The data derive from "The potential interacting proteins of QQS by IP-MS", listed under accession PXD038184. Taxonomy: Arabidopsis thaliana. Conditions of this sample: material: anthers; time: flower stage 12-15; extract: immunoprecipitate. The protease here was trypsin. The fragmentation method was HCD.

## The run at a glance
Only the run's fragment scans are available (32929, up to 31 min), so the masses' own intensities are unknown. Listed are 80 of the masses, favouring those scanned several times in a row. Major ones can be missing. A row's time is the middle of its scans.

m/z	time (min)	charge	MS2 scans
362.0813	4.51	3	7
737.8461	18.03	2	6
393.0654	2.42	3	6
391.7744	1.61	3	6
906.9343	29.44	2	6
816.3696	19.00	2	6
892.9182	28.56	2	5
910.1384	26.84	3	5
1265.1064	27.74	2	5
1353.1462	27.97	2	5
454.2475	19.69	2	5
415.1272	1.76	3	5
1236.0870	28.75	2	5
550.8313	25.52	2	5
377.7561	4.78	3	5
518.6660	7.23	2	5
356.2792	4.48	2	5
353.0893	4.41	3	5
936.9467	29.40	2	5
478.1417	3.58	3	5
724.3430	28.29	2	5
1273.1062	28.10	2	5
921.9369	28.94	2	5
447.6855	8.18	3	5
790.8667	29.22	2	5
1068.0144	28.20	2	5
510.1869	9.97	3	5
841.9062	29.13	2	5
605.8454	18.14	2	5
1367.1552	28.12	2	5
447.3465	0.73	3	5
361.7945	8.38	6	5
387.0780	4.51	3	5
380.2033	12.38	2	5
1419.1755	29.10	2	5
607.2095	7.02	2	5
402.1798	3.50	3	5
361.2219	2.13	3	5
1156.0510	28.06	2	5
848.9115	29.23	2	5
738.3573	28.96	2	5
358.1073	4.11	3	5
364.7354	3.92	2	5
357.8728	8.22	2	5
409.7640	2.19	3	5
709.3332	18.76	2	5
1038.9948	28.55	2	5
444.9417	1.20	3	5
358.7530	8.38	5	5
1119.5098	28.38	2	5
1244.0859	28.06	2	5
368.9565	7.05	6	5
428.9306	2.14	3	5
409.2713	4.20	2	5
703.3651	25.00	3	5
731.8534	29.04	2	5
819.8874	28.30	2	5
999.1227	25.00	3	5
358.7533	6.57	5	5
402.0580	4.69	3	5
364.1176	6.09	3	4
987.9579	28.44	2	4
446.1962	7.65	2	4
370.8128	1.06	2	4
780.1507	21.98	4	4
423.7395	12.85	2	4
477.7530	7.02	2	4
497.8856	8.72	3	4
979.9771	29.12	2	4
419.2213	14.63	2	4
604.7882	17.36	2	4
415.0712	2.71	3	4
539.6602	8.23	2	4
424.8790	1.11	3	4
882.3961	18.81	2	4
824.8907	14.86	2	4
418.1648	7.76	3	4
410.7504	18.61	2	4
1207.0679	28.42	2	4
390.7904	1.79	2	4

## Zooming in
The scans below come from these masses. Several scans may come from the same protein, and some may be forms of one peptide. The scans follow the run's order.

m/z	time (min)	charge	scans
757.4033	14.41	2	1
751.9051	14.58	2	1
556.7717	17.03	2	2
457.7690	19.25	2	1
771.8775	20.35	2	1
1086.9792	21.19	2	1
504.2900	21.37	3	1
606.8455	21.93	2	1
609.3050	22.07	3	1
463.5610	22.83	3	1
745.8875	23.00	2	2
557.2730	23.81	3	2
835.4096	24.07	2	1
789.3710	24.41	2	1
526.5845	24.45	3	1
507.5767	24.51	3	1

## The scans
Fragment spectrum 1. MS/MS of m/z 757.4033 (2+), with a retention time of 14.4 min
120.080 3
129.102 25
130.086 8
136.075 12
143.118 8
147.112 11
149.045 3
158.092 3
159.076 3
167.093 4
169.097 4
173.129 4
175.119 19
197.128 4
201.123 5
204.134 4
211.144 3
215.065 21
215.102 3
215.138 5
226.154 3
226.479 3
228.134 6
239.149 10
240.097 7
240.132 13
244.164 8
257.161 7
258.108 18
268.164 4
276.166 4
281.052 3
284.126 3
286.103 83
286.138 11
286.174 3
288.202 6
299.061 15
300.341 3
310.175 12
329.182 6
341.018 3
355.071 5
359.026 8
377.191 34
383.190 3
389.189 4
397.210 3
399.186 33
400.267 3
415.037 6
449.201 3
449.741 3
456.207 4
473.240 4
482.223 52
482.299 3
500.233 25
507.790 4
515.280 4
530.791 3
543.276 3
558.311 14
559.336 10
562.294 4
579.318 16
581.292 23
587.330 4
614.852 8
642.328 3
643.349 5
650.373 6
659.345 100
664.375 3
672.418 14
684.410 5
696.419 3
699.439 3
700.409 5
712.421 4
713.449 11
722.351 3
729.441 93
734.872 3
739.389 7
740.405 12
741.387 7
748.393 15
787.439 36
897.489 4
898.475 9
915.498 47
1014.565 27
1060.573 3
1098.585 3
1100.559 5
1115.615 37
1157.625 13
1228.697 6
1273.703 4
Likeliest peptide: (+27.99)-GEALTVQKPGTQTR (90%)
From: UDP-glucuronic acid decarboxylase 3 (UXS3, Q9FIE8) (or a close relative)
Peak labels:
| m/z | ion |
|---|---|
| 659.35 | y6 |
| 286.10 | b3 |
| 482.22 | b5-18 |
| 915.50 | y8 |
| 1115.62 | y10 |
| 787.44 | y7 |
| 399.19 | b4 |
| 1014.57 | y9 |
| 500.23 | b5 |
| 581.29 | b6-18 |
| 215.07 | b2 |
| 175.12 | y1 |
| 258.11 | a3 |
| 748.39 | precursor-18^2 |
| 558.31 | y10^2 |
| 898.48 | y8-17 |
| 614.85 | y11^2 |
| 257.16 | QK internal |
| 228.13 | VQ internal |
| 1228.70 | y11 |
| 329.18 | TVQ internal |
| 650.37 | y12^2 |
| 201.12 | TV internal |
| 215.14 | LT internal |
| 562.29 | y5 |
| 173.13 | TV-28 internal |
| 507.79 | y9^2 |
| 897.49 | y8-18 |
| 268.16 | ALT-18 internal |
| 197.13 | LT-18 internal |
| 276.17 | y2 |
| 449.74 | y8-17^2 |
| 158.09 | y1-17 |
| 1098.59 | y10-17 |
| 159.08 | GT internal |
| 286.17 | ALT internal |
| 226.15 | KP internal |

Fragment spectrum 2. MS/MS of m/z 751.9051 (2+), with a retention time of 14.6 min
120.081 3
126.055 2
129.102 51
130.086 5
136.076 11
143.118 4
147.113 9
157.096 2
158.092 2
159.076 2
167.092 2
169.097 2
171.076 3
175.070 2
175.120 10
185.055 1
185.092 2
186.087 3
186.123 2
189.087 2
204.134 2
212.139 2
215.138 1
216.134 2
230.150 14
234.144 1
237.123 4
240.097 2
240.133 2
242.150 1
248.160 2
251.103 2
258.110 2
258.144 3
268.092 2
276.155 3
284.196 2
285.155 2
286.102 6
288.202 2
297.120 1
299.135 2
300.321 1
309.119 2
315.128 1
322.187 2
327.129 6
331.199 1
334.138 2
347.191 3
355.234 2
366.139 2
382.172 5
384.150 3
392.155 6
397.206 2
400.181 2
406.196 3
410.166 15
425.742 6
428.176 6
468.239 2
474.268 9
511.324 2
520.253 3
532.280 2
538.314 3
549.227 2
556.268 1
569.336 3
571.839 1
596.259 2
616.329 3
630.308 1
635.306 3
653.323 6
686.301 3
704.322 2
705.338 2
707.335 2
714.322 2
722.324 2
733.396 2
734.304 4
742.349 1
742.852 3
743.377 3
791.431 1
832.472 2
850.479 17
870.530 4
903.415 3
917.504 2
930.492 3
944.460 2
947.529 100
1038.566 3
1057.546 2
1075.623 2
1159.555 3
Likeliest peptide: (-17.03)-QNTTKPPPSPSPLR (98%)
From: UDP-glucuronic acid decarboxylase 3 (UXS3, Q9FIE8)
Peak labels:
| m/z | ion |
|---|---|
| 947.53 | y9 |
| 850.48 | y8 |
| 410.17 | b4-18 |
| 230.15 | TK internal |
| 175.12 | y1 |
| 474.27 | y9^2 |
| 425.74 | y8^2 |
| 327.13 | b3 |
| 653.32 | b6 |
| 428.18 | b4 |
| 569.34 | y5 |
| 538.31 | y10^2 |
| 212.14 | TK-18 internal |
| 309.12 | b3-18 |
| 400.18 | a4 |
| 185.09 | PS internal |
| 157.10 | PS-28 internal |
| 158.09 | y1-17 |
| 832.47 | y8-18 |
| 1075.62 | y10 |
| 299.14 | a3 |
| 288.20 | y2 |
| 556.27 | b5 |
| 331.20 | TTK internal |

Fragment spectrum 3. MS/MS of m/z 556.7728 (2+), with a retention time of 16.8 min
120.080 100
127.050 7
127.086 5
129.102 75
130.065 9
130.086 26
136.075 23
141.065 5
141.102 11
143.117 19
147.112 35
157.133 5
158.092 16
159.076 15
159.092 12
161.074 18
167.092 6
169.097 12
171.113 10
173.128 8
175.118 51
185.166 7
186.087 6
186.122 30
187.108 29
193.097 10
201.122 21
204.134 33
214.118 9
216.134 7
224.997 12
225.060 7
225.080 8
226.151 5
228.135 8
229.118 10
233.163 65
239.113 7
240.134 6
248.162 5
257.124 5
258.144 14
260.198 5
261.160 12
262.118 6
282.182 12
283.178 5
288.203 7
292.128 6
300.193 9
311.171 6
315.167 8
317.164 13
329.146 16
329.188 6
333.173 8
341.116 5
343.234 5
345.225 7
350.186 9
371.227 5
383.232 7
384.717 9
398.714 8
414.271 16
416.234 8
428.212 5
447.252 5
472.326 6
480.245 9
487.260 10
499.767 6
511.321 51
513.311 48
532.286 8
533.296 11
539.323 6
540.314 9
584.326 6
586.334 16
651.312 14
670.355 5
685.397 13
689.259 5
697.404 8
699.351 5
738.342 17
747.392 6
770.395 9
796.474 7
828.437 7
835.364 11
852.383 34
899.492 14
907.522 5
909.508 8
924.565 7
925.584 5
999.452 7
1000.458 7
Likeliest peptide: LFNSGNFE(+57.02)K (75%); alternatively anything else (25%)
From: Myrosinase 1 (TGG1, P37702), if the peptide is right
Peak labels:
| m/z | ion |
|---|---|
| 120.08 | imm F |
| 129.10 | y1-18 |
| 233.16 | a2 |
| 147.11 | y1 |
| 852.38 | y7 |
| 130.09 | y1-17 |
| 738.34 | y6 |
| 651.31 | y5 |
| 261.16 | b2 |
| 835.36 | y7-17 |
| 480.25 | y3 |
| 315.17 | y2-18 |
| 333.17 | y2 |
| 1000.46 | y8 isotope |
| 999.45 | y8 |

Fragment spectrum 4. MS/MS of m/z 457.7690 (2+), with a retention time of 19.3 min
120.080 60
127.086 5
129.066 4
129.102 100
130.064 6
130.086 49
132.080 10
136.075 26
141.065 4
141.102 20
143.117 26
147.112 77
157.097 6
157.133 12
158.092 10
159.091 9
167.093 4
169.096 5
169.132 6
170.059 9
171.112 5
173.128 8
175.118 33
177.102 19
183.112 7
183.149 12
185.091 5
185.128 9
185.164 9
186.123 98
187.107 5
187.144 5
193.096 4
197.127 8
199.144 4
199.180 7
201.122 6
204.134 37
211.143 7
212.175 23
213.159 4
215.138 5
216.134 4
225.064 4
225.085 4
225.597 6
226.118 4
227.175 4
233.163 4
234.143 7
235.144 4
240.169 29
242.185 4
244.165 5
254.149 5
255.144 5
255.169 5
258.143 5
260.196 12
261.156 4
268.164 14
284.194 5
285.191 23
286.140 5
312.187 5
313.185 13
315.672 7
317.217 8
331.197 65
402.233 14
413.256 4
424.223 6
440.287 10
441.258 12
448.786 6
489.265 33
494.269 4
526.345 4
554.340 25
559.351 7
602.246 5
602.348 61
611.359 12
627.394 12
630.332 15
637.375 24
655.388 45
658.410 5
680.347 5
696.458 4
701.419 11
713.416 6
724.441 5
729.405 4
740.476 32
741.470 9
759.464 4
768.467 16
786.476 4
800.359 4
Likeliest peptide: (+57.02)-KVIDASPK (85%); alternatively K(+57.02)VIDASPK (5%)
These differ only in where the modification sits.
From: Serine/arginine-rich splicing factor RS2Z32 (RS2Z32, Q9FYB7)
Peak labels for the leading candidate:
| m/z | ion |
|---|---|
| 129.10 | y1-18 |
| 186.12 | b1 |
| 147.11 | y1 |
| 331.20 | y3 |
| 130.09 | y1-17 |
| 285.19 | b2 |
| 402.23 | y4 |
| 268.16 | b2-17 |
| 313.19 | y3-18 |
| 315.67 | y6^2 |
| 244.17 | y2 |
| 729.41 | y7 |

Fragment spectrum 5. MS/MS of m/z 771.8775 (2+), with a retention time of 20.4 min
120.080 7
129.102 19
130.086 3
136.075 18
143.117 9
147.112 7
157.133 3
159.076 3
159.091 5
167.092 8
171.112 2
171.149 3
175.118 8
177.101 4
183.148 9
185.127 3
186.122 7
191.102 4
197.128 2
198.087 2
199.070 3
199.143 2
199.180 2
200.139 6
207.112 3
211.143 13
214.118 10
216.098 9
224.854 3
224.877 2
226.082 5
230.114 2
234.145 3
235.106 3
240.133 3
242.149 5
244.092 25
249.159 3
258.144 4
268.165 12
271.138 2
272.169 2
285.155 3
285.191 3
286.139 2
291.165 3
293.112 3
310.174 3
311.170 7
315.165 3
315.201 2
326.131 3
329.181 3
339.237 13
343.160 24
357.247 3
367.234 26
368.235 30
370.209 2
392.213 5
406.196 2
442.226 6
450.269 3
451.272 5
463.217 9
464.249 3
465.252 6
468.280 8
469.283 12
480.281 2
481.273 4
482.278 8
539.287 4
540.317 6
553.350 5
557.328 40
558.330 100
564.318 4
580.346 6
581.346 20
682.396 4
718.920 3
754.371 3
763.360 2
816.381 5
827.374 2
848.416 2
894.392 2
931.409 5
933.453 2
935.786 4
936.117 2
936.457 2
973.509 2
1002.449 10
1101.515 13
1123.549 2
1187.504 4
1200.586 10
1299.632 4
Likeliest peptide: NEVVVADNYFTGSK (99%)
From: UDP-glucuronic acid decarboxylase 3 (UXS3, Q9FIE8)
Peak labels:
| m/z | ion |
|---|---|
| 244.09 | b2 |
| 343.16 | b3 |
| 129.10 | y1-18 |
| 136.08 | imm Y |
| 1101.52 | y10 |
| 1200.59 | y11 |
| 1002.45 | y9 |
| 216.10 | a2 |
| 120.08 | imm F |
| 147.11 | y1 |
| 442.23 | b4 |
| 816.38 | y7 |
| 392.21 | y4 |
| 226.08 | b2-18 |
| 931.41 | y8 |
| 539.29 | y5 |
| 130.09 | y1-17 |
| 234.15 | y2 |
| 315.17 | a3 |
| 326.13 | b3-17 |
| 291.17 | y3 |
| 763.36 | precursor-17^2 |
| 286.14 | VAD internal |

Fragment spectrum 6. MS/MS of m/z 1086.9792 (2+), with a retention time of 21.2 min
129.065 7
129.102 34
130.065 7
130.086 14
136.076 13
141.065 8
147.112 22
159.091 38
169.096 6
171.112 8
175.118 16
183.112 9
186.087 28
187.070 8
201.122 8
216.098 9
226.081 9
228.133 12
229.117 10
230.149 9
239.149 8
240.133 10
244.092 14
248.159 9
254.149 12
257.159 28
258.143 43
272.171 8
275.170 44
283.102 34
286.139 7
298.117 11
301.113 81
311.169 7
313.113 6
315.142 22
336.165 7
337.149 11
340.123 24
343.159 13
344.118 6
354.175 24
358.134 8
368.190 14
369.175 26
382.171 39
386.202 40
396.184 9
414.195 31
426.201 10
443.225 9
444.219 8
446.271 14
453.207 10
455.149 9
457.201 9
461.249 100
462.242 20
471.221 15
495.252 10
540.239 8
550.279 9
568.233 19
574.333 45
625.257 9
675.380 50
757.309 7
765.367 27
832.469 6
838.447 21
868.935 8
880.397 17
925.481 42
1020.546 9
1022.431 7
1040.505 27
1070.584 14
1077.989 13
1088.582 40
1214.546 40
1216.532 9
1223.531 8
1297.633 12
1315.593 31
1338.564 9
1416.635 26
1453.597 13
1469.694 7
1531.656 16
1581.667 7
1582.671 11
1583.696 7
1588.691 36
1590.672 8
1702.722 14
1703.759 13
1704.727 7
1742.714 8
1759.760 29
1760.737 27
Likeliest peptide: GGADLGNGDTTC(+71.04)DSYTLWQK (90%)
From: Myrosinase 1 (TGG1, P37702)
Peak labels:
| m/z | ion |
|---|---|
| 461.25 | y3 |
| 301.11 | b4 |
| 675.38 | y5 |
| 574.33 | y4 |
| 275.17 | y2 |
| 258.14 | y2-17 |
| 925.48 | y7 |
| 1214.55 | y9 |
| 386.20 | a5 |
| 159.09 | imm W |
| 1588.69 | y13 |
| 283.10 | b4-18 |
| 129.10 | y1-18 |
| 414.20 | b5 |
| 1315.59 | y10 |
| 1759.76 | y15 |
| 186.09 | b3 |
| 257.16 | y2-18 |
| 1040.51 | y8 |
| 1416.64 | y11 |
| 315.14 | WQ internal |
| 147.11 | y1 |
| 838.45 | y6 |
| 568.23 | b7-17 |
| 1531.66 | y12 |
| 471.22 | b6 |
| 244.09 | GAD internal |
| 130.09 | y1-17 |
| 1702.72 | y14 |
| 136.08 | imm Y |
| 453.21 | b6-18 |
| 229.12 | DL internal |
| 625.26 | b8-17 |
| 443.23 | a6 |
| 396.18 | b5-18 |
| 444.22 | y3-17 |
| 1742.71 | y15-17 |
| 201.12 | DL-28 internal |
| 171.11 | LG internal |
| 187.07 | AD internal |
| 757.31 | b9 |
| 286.14 | DLG internal |
| 129.07 | GA internal |
| 344.12 | GNGD internal |

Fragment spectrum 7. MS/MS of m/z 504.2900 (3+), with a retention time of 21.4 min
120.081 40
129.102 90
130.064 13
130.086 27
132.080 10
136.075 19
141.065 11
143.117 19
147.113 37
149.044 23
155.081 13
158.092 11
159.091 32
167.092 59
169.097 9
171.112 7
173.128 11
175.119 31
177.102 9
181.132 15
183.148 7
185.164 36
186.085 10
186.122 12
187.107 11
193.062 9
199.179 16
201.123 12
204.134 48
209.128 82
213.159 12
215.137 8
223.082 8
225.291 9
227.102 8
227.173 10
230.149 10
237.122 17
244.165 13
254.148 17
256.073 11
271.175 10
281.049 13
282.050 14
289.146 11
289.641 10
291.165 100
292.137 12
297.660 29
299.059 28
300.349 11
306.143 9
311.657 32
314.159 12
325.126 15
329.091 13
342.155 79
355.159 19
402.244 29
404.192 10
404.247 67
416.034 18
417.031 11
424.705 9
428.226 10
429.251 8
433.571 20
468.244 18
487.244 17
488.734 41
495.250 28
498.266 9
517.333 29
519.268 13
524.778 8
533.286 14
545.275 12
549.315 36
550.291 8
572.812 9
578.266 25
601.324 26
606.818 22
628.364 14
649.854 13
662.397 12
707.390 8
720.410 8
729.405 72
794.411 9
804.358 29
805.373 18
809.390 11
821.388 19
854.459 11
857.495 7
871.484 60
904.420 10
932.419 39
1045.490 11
Likeliest peptide: LVPGWTKPIC(+71.04)IGR (40%); alternatively anything else (60%)
From: Cytosolic isocitrate dehydrogenase [NADP] (CICDH, Q9SRZ6) (or a close relative), if the peptide is right
Peak labels:
| m/z | ion |
|---|---|
| 729.41 | y6 |
| 185.16 | a2 |
| 159.09 | imm W |
| 175.12 | y1 |
| 601.32 | y10^2 |
| 433.57 | y11^3 |
| 519.27 | y4 |
| 649.85 | y11^2 |
| 213.16 | b2 |
| 158.09 | y1-17 |
| 572.81 | y9^2 |
| 429.25 | y7^2 |
| 857.50 | y7 |

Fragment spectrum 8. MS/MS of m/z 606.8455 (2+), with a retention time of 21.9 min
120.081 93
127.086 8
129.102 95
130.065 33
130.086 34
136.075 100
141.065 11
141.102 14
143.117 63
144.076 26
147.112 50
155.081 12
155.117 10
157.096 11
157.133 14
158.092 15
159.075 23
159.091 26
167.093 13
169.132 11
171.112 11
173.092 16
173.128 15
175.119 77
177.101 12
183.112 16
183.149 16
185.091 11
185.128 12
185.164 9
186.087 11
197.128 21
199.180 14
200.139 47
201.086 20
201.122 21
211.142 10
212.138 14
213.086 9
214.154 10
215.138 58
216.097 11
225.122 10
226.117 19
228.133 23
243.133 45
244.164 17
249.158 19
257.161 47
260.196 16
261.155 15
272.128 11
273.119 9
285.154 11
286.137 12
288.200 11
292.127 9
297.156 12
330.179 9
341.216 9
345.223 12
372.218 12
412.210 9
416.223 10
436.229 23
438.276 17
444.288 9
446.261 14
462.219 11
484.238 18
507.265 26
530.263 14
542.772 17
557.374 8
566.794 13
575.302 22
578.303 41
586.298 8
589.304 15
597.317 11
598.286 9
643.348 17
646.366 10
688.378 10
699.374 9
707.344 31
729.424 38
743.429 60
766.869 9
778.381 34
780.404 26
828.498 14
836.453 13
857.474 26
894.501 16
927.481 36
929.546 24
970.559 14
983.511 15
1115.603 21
Likeliest peptide: ELINPSIE(+57.02)IK (90%)
From: UDP-glucuronic acid decarboxylase 3 (UXS3, Q9FIE8) (or a close relative)
Peak labels:
| m/z | ion |
|---|---|
| 129.10 | y1-18 |
| 743.43 | y6 |
| 215.14 | a2 |
| 147.11 | y1 |
| 243.13 | b2 |
| 130.09 | y1-17 |
| 857.47 | y7 |
| 260.20 | y2 |
| 970.56 | y8 |
| 446.26 | y3 |
| 372.22 | y6^2 |
| 225.12 | b2-18 |

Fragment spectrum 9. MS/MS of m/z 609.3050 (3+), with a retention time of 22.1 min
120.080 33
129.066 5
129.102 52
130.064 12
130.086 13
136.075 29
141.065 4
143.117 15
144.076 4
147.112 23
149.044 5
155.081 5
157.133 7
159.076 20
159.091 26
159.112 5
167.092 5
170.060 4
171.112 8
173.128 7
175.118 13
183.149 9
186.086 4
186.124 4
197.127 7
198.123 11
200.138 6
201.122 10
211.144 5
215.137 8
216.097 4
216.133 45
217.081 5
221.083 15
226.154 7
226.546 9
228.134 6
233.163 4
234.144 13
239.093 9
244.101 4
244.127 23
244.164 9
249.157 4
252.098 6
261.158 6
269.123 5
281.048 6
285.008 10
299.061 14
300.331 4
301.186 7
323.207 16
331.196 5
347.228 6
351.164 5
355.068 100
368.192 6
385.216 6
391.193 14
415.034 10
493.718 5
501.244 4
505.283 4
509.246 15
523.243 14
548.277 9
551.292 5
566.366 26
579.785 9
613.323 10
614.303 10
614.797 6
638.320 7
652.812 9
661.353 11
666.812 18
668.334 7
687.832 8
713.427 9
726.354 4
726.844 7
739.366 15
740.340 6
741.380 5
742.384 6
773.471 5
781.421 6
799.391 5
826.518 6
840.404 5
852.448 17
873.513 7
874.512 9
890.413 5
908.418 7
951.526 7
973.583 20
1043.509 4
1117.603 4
Likeliest peptide: RIDYLC(+57.02)SHLC(+71.04)FLSK (90%)
From: Myrosinase 1 (TGG1, P37702)
Peak labels:
| m/z | ion |
|---|---|
| 129.10 | y1-18 |
| 216.13 | y2-18 |
| 120.08 | imm F |
| 136.08 | imm Y |
| 147.11 | y1 |
| 666.81 | b10^2 |
| 523.24 | b8^2 |
| 234.14 | y2 |
| 130.09 | y1-17 |
| 661.35 | b5 |
| 579.79 | b9^2 |
| 548.28 | b4 |
| 908.42 | b7 |
| 668.33 | y5 |
| 347.23 | y3 |
| 740.34 | b11^2 |
| 781.42 | y6 |
| 368.19 | b3-17 |
| 385.22 | b3 |
| 840.40 | b13^2 |
| 890.41 | b7-18 |

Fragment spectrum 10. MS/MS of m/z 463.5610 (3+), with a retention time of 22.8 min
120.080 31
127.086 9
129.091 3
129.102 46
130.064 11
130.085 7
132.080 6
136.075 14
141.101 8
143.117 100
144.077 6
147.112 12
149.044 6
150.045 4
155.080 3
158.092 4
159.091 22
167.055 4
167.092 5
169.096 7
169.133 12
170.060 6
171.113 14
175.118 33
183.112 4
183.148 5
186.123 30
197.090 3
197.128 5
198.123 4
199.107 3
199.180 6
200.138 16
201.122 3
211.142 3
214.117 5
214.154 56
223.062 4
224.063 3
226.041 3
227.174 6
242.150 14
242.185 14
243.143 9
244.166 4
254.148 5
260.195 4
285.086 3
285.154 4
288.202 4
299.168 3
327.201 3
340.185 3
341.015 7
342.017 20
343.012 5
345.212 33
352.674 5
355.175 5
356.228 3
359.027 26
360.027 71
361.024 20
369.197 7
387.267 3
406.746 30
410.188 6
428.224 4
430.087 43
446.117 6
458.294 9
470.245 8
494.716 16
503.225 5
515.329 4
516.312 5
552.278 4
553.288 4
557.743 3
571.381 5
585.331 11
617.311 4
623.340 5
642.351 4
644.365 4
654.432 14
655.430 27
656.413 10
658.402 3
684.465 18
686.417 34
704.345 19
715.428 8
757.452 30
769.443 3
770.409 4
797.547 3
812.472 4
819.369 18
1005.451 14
Likeliest peptide: GLNVWDSFTH(+57.02)R (90%)
From: Myrosinase 1 (TGG1, P37702)
Peak labels:
| m/z | ion |
|---|---|
| 143.12 | a2 |
| 175.12 | y1 |
| 120.08 | imm F |
| 159.09 | imm W |
| 704.35 | y5 |
| 819.37 | y6 |
| 494.72 | y7-17^2 |
| 1005.45 | y7 |
| 171.11 | b2 |
| 470.25 | y3 |
| 369.20 | y2 |
| 410.19 | y6^2 |
| 503.23 | y7^2 |
| 352.67 | y5^2 |
| 158.09 | y1-17 |
| 617.31 | y4 |
| 285.15 | b3 |
| 327.20 | LNV internal |

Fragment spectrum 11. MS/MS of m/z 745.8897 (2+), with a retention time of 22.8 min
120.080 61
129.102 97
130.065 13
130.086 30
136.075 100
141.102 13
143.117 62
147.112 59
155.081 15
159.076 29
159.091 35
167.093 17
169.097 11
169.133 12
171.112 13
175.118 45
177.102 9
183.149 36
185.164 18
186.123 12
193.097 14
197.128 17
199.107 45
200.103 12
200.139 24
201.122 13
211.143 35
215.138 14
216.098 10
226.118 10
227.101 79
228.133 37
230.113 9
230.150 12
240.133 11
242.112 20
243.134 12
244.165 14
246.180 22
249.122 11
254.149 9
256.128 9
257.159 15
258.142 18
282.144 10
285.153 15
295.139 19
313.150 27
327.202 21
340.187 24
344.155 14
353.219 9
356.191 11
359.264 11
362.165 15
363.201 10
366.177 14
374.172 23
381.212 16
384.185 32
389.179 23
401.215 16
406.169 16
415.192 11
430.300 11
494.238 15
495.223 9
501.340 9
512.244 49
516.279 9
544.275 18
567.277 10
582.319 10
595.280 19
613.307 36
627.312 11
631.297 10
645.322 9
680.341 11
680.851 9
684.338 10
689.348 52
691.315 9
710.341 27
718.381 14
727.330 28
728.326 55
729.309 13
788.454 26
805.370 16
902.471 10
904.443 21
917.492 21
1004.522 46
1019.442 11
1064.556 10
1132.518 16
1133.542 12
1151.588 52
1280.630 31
Likeliest peptide: LPEFSETE(+57.02)AALVK (70%); alternatively anything else (30%)
From: Myrosinase 1 (TGG1, P37702), if the peptide is right
Peak labels:
| m/z | ion |
|---|---|
| 129.10 | y1-18 |
| 120.08 | imm F |
| 147.11 | y1 |
| 1151.59 | y10 |
| 689.35 | y12^2 |
| 1004.52 | y9 |
| 183.15 | a2 |
| 211.14 | b2 |
| 1280.63 | y11 |
| 130.09 | y1-17 |
| 788.45 | y7 |
| 340.19 | b3 |
| 374.17 | PEF internal |
| 246.18 | y2 |
| 917.49 | y8 |
| 1132.52 | b10 |
| 680.34 | y12-18^2 |
| 430.30 | y4 |
| 359.26 | y3 |
| 501.34 | y5 |

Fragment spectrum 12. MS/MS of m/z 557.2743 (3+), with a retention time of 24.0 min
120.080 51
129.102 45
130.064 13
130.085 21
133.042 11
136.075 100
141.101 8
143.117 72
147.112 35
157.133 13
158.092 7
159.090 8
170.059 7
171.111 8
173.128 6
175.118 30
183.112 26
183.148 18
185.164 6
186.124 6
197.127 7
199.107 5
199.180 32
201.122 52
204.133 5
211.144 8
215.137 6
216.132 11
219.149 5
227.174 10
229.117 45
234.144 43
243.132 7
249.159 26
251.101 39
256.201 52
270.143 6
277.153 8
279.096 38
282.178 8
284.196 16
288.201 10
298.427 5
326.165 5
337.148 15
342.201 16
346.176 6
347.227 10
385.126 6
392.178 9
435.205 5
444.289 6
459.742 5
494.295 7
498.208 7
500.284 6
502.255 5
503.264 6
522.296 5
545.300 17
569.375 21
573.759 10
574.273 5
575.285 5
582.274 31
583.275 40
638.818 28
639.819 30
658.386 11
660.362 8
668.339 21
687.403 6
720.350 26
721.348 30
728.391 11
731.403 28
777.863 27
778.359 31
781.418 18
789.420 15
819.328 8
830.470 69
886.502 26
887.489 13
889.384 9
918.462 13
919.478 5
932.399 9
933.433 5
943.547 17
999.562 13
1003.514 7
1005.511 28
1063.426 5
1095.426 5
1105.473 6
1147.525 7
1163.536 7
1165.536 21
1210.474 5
Relative to scan 9, this peptide measures about 156.09 Da lighter. The peaks in common include scan 9's y1, y2, y3, y5 and y6. Moved by the same mass: scan 9's b3 to 229.12 (b2 here), b4 to 392.18 (b3 here).
Likeliest peptide: IDYLC(+57.02)SHLC(+71.04)FLSK (75%); alternatively anything else (25%)
From: Myrosinase 1 (TGG1, P37702), if the peptide is right
Peak labels:
| m/z | ion |
|---|---|
| 136.08 | imm Y |
| 201.12 | a2 |
| 120.08 | imm F |
| 129.10 | y1-18 |
| 229.12 | b2 |
| 234.14 | y2 |
| 583.28 | y9^2 |
| 147.11 | y1 |
| 639.82 | y10^2 |
| 721.35 | y11^2 |
| 1005.51 | y8 |
| 1165.54 | y9 |
| 668.34 | y5 |
| 130.09 | y1-17 |
| 781.42 | y6 |
| 216.13 | y2-18 |
| 133.04 | imm C(cam) |
| 347.23 | y3 |
| 392.18 | b3 |
| 889.38 | b7 |
| 494.30 | y4 |
| 1147.53 | y9-18 |
| 498.21 | LC(+57.02)SH internal |
| 385.13 | C(+57.02)SH internal |
| 503.26 | y8^2 |
| 459.74 | y7^2 |
| 574.27 | y9-18^2 |
| 435.21 | LC(+71.04)F internal |

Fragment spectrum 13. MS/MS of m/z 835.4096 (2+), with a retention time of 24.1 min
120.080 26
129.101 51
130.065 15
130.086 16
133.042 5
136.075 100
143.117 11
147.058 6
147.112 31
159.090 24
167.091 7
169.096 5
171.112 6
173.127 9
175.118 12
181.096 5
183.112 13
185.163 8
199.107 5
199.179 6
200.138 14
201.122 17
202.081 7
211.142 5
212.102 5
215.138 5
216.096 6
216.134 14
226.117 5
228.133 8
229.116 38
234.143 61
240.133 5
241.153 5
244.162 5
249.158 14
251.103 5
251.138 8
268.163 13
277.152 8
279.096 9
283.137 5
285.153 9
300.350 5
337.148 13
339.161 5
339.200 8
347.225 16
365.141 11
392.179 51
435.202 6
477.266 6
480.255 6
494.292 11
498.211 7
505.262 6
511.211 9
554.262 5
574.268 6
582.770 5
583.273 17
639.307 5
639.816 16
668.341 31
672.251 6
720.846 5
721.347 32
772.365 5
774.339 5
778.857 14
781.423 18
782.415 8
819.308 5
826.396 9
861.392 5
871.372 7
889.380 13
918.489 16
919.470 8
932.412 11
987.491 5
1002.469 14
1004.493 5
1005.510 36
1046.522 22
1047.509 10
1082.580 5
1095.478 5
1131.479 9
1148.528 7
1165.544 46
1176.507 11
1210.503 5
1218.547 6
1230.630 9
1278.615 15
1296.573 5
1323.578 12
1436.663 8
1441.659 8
Relative to scan 9, this peptide measures about 156.09 Da lighter. The peaks in common include that scan's y1, y2, y3, y5 and y6. Shifted by that mass: that scan's b4 to 392.18 (b3 here), b5 to 505.26 (b4 here).
Likeliest peptide: IDYLC(+57.02)SHLC(+71.04)FLSK (90%)
From: Myrosinase 1 (TGG1, P37702)
Peak labels:
| m/z | ion |
|---|---|
| 136.08 | imm Y |
| 234.14 | y2 |
| 129.10 | y1-18 |
| 392.18 | b3 |
| 1165.54 | y9 |
| 229.12 | b2 |
| 1005.51 | y8 |
| 721.35 | y11^2 |
| 147.11 | y1 |
| 668.34 | y5 |
| 120.08 | imm F |
| 781.42 | y6 |
| 583.27 | y9^2 |
| 201.12 | a2 |
| 918.49 | y7 |
| 130.09 | y1-17 |
| 347.23 | y3 |
| 639.82 | y10^2 |
| 1278.62 | y10 |
| 778.86 | y12^2 |
| 249.16 | YL-28 internal |
| 216.13 | y2-18 |
| 1002.47 | b8 |
| 889.38 | b7 |
| 1323.58 | b10 |
| 1176.51 | b9 |
| 494.29 | y4 |
| 279.10 | DY internal |
| 826.40 | precursor-18^2 |
| 277.15 | YL internal |
| 1436.66 | b11 |
| 1148.53 | y9-17 |
| 871.37 | b7-18 |
| 498.21 | LC(+57.02)SH internal |
| 435.20 | LC(+71.04)F internal |
| 477.27 | y4-17 |
| 574.27 | y9-18^2 |
| 505.26 | b4 |
| 861.39 | a7 |
| 133.04 | imm C(cam) |
| 251.10 | DY-28 internal |
| 987.49 | y8-18 |

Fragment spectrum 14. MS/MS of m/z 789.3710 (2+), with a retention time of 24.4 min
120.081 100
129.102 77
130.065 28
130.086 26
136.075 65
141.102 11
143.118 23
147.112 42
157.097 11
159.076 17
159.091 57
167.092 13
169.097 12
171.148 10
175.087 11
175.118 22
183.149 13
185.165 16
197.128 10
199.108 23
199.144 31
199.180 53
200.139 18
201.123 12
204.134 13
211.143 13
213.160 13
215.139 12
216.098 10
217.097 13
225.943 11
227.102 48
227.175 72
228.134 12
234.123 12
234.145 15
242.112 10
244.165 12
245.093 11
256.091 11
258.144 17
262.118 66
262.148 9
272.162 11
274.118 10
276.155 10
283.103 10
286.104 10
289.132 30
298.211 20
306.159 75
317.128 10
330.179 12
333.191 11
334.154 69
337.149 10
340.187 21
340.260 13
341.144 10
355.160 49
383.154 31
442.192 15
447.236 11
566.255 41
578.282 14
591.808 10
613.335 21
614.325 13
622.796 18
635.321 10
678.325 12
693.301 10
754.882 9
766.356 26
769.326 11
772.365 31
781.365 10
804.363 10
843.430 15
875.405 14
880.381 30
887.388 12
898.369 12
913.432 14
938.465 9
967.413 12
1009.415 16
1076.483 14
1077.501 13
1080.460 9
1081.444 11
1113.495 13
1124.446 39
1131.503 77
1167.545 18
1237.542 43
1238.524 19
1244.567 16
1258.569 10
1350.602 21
Likeliest peptide: WFLPFDH(+57.02)SQESK (70%); alternatively anything else (30%)
From: Myrosinase 1 (TGG1, P37702), if the peptide is right
Peak labels:
| m/z | ion |
|---|---|
| 120.08 | imm F |
| 129.10 | y1-18 |
| 1131.50 | y9 |
| 306.16 | a2 |
| 334.15 | b2 |
| 159.09 | imm W |
| 147.11 | y1 |
| 566.26 | y9^2 |
| 772.37 | y6 |
| 130.09 | y1-17 |
| 622.80 | y10^2 |
| 234.15 | y2 |
| 578.28 | y5 |
| 1113.50 | y9-18 |
| 887.39 | y7 |
| 769.33 | PFDH(+57.02)SQ internal |
| 447.24 | b3 |

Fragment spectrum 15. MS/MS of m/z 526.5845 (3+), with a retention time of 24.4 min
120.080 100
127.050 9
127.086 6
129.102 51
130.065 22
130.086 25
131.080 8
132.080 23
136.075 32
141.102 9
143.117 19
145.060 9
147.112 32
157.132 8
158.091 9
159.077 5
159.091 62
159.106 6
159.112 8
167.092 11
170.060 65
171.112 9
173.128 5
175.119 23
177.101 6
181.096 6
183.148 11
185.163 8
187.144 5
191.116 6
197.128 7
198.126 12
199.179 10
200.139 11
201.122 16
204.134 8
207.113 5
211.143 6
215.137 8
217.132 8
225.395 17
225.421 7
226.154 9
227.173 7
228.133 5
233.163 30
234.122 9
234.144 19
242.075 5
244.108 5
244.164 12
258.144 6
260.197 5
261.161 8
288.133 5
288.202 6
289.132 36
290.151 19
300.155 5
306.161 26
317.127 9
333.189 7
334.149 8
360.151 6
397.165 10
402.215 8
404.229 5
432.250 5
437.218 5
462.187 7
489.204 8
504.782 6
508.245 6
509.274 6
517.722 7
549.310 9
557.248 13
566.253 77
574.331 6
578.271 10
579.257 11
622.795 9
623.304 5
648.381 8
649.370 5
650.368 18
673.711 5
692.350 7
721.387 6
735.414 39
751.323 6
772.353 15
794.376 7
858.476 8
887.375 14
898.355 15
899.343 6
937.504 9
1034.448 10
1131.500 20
Likeliest peptide: WFLPFDH(+57.02)SQESK (85%); alternatively anything else (15%)
From: Myrosinase 1 (TGG1, P37702)
Peak labels:
| m/z | ion |
|---|---|
| 120.08 | imm F |
| 566.25 | y9^2 |
| 159.09 | imm W |
| 129.10 | y1-18 |
| 147.11 | y1 |
| 306.16 | a2 |
| 130.09 | y1-17 |
| 1131.50 | y9 |
| 234.14 | y2 |
| 772.35 | y6 |
| 887.38 | y7 |
| 557.25 | y9-18^2 |
| 1034.45 | y8 |
| 578.27 | y5 |
| 622.80 | y10^2 |
| 334.15 | b2 |
| 517.72 | y8^2 |
| 360.15 | PFD internal |

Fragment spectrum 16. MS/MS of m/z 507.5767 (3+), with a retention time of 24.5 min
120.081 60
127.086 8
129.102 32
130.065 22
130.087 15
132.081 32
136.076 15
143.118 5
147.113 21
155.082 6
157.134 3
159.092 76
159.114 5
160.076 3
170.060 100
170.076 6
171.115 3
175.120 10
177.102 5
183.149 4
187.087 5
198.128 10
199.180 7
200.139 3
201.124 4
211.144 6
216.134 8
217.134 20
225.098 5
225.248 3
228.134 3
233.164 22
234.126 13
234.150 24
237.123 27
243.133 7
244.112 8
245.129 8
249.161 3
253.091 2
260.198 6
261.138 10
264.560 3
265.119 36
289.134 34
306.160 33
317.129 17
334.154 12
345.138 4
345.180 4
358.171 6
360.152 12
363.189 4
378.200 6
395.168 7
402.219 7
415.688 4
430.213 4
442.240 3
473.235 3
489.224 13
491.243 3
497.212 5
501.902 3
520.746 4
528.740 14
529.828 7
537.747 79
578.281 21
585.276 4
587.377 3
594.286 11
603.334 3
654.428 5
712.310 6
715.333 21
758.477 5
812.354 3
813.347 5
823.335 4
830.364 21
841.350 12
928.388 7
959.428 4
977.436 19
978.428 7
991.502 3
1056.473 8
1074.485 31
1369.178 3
Compared with scan 15, this peptide measures about 57.02 Da lighter. Shared peaks include scan 15's b2, y1 and y5. Shifted by that mass, divided by the ion's charge: that scan's y6 to 715.33, y7 to 830.36, y8 to 977.44, y9 to 1074.49, y9^2 to 537.75.
Likeliest peptide: WFLPFDHSQESK (99%)
From: Myrosinase 1 (TGG1, P37702)
Peak labels:
| m/z | ion |
|---|---|
| 537.75 | y9^2 |
| 159.09 | imm W |
| 120.08 | imm F |
| 306.16 | a2 |
| 129.10 | y1-18 |
| 1074.49 | y9 |
| 237.12 | y4-18^2 |
| 147.11 | y1 |
| 715.33 | y6 |
| 578.28 | y5 |
| 830.36 | y7 |
| 217.13 | PF-28 internal |
| 977.44 | y8 |
| 130.09 | y1-17 |
| 528.74 | y9-18^2 |
| 489.22 | y8^2 |
| 334.15 | b2 |
| 594.29 | y10^2 |
| 245.13 | PF internal |
| 216.13 | y2-18 |
| 1056.47 | y9-18 |
| 211.14 | LP internal |
| 358.17 | y6^2 |
| 813.35 | y7-17 |
| 225.10 | HS internal |
| 497.21 | PFDH internal |
| 363.19 | y3 |
| 959.43 | y8-18 |
| 415.69 | y7^2 |
| 183.15 | LP-28 internal |
| 345.18 | y3-18 |
| 345.14 | SQE internal |
| 585.28 | y10-18^2 |
| 812.35 | y7-18 |
| 501.90 | precursor-17^3 |
| 491.24 | y4 |
| 473.24 | y4-18 |
| 253.09 | DH internal |

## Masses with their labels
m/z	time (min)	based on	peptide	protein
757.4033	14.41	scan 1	(+27.99)-GEALTVQKPGTQTR	UXS3 (or a close relative)
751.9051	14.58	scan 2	(-17.03)-QNTTKPPPSPSPLR	UXS3
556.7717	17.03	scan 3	LFNSGNFE(+57.02)K (uncertain)	TGG1, if the peptide is right
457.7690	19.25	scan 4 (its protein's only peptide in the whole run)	(+57.02)-KVIDASPK (site uncertain)	RS2Z32 (rests on one peptide)
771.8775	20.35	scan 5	NEVVVADNYFTGSK	UXS3
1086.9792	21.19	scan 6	GGADLGNGDTTC(+71.04)DSYTLWQK	TGG1
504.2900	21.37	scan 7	LVPGWTKPIC(+71.04)IGR (only a guess)	CICDH (or a close relative), if the peptide is right
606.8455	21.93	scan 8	ELINPSIE(+57.02)IK	UXS3 (or a close relative)
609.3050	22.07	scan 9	RIDYLC(+57.02)SHLC(+71.04)FLSK	TGG1
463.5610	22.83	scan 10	GLNVWDSFTH(+57.02)R	TGG1
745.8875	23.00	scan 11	LPEFSETE(+57.02)AALVK (uncertain)	TGG1, if the peptide is right
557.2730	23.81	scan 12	IDYLC(+57.02)SHLC(+71.04)FLSK (uncertain)	TGG1, if the peptide is right
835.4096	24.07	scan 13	IDYLC(+57.02)SHLC(+71.04)FLSK	TGG1
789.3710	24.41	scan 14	WFLPFDH(+57.02)SQESK (uncertain)	TGG1, if the peptide is right
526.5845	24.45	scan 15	WFLPFDH(+57.02)SQESK	TGG1
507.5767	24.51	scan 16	WFLPFDHSQESK	TGG1

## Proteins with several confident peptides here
- Scans 1, 2, 5 and 8: 4 peptides of UDP-glucuronic acid decarboxylase 3 (UXS3, Q9FIE8). These scans cover residues 8-21, 55-68, 226-239 and 282-291 of its 342 residues. 2 of the peptides could also come from a close relative.
- Scans 6, 9, 10, 13, 15 and 16: 5 peptides of Myrosinase 1 (TGG1, P37702). These scans cover residues 65-75, 80-99, 279-290 and 440-453 of its 541 residues. Scans 3, 11, 12 and 14 may belong here too.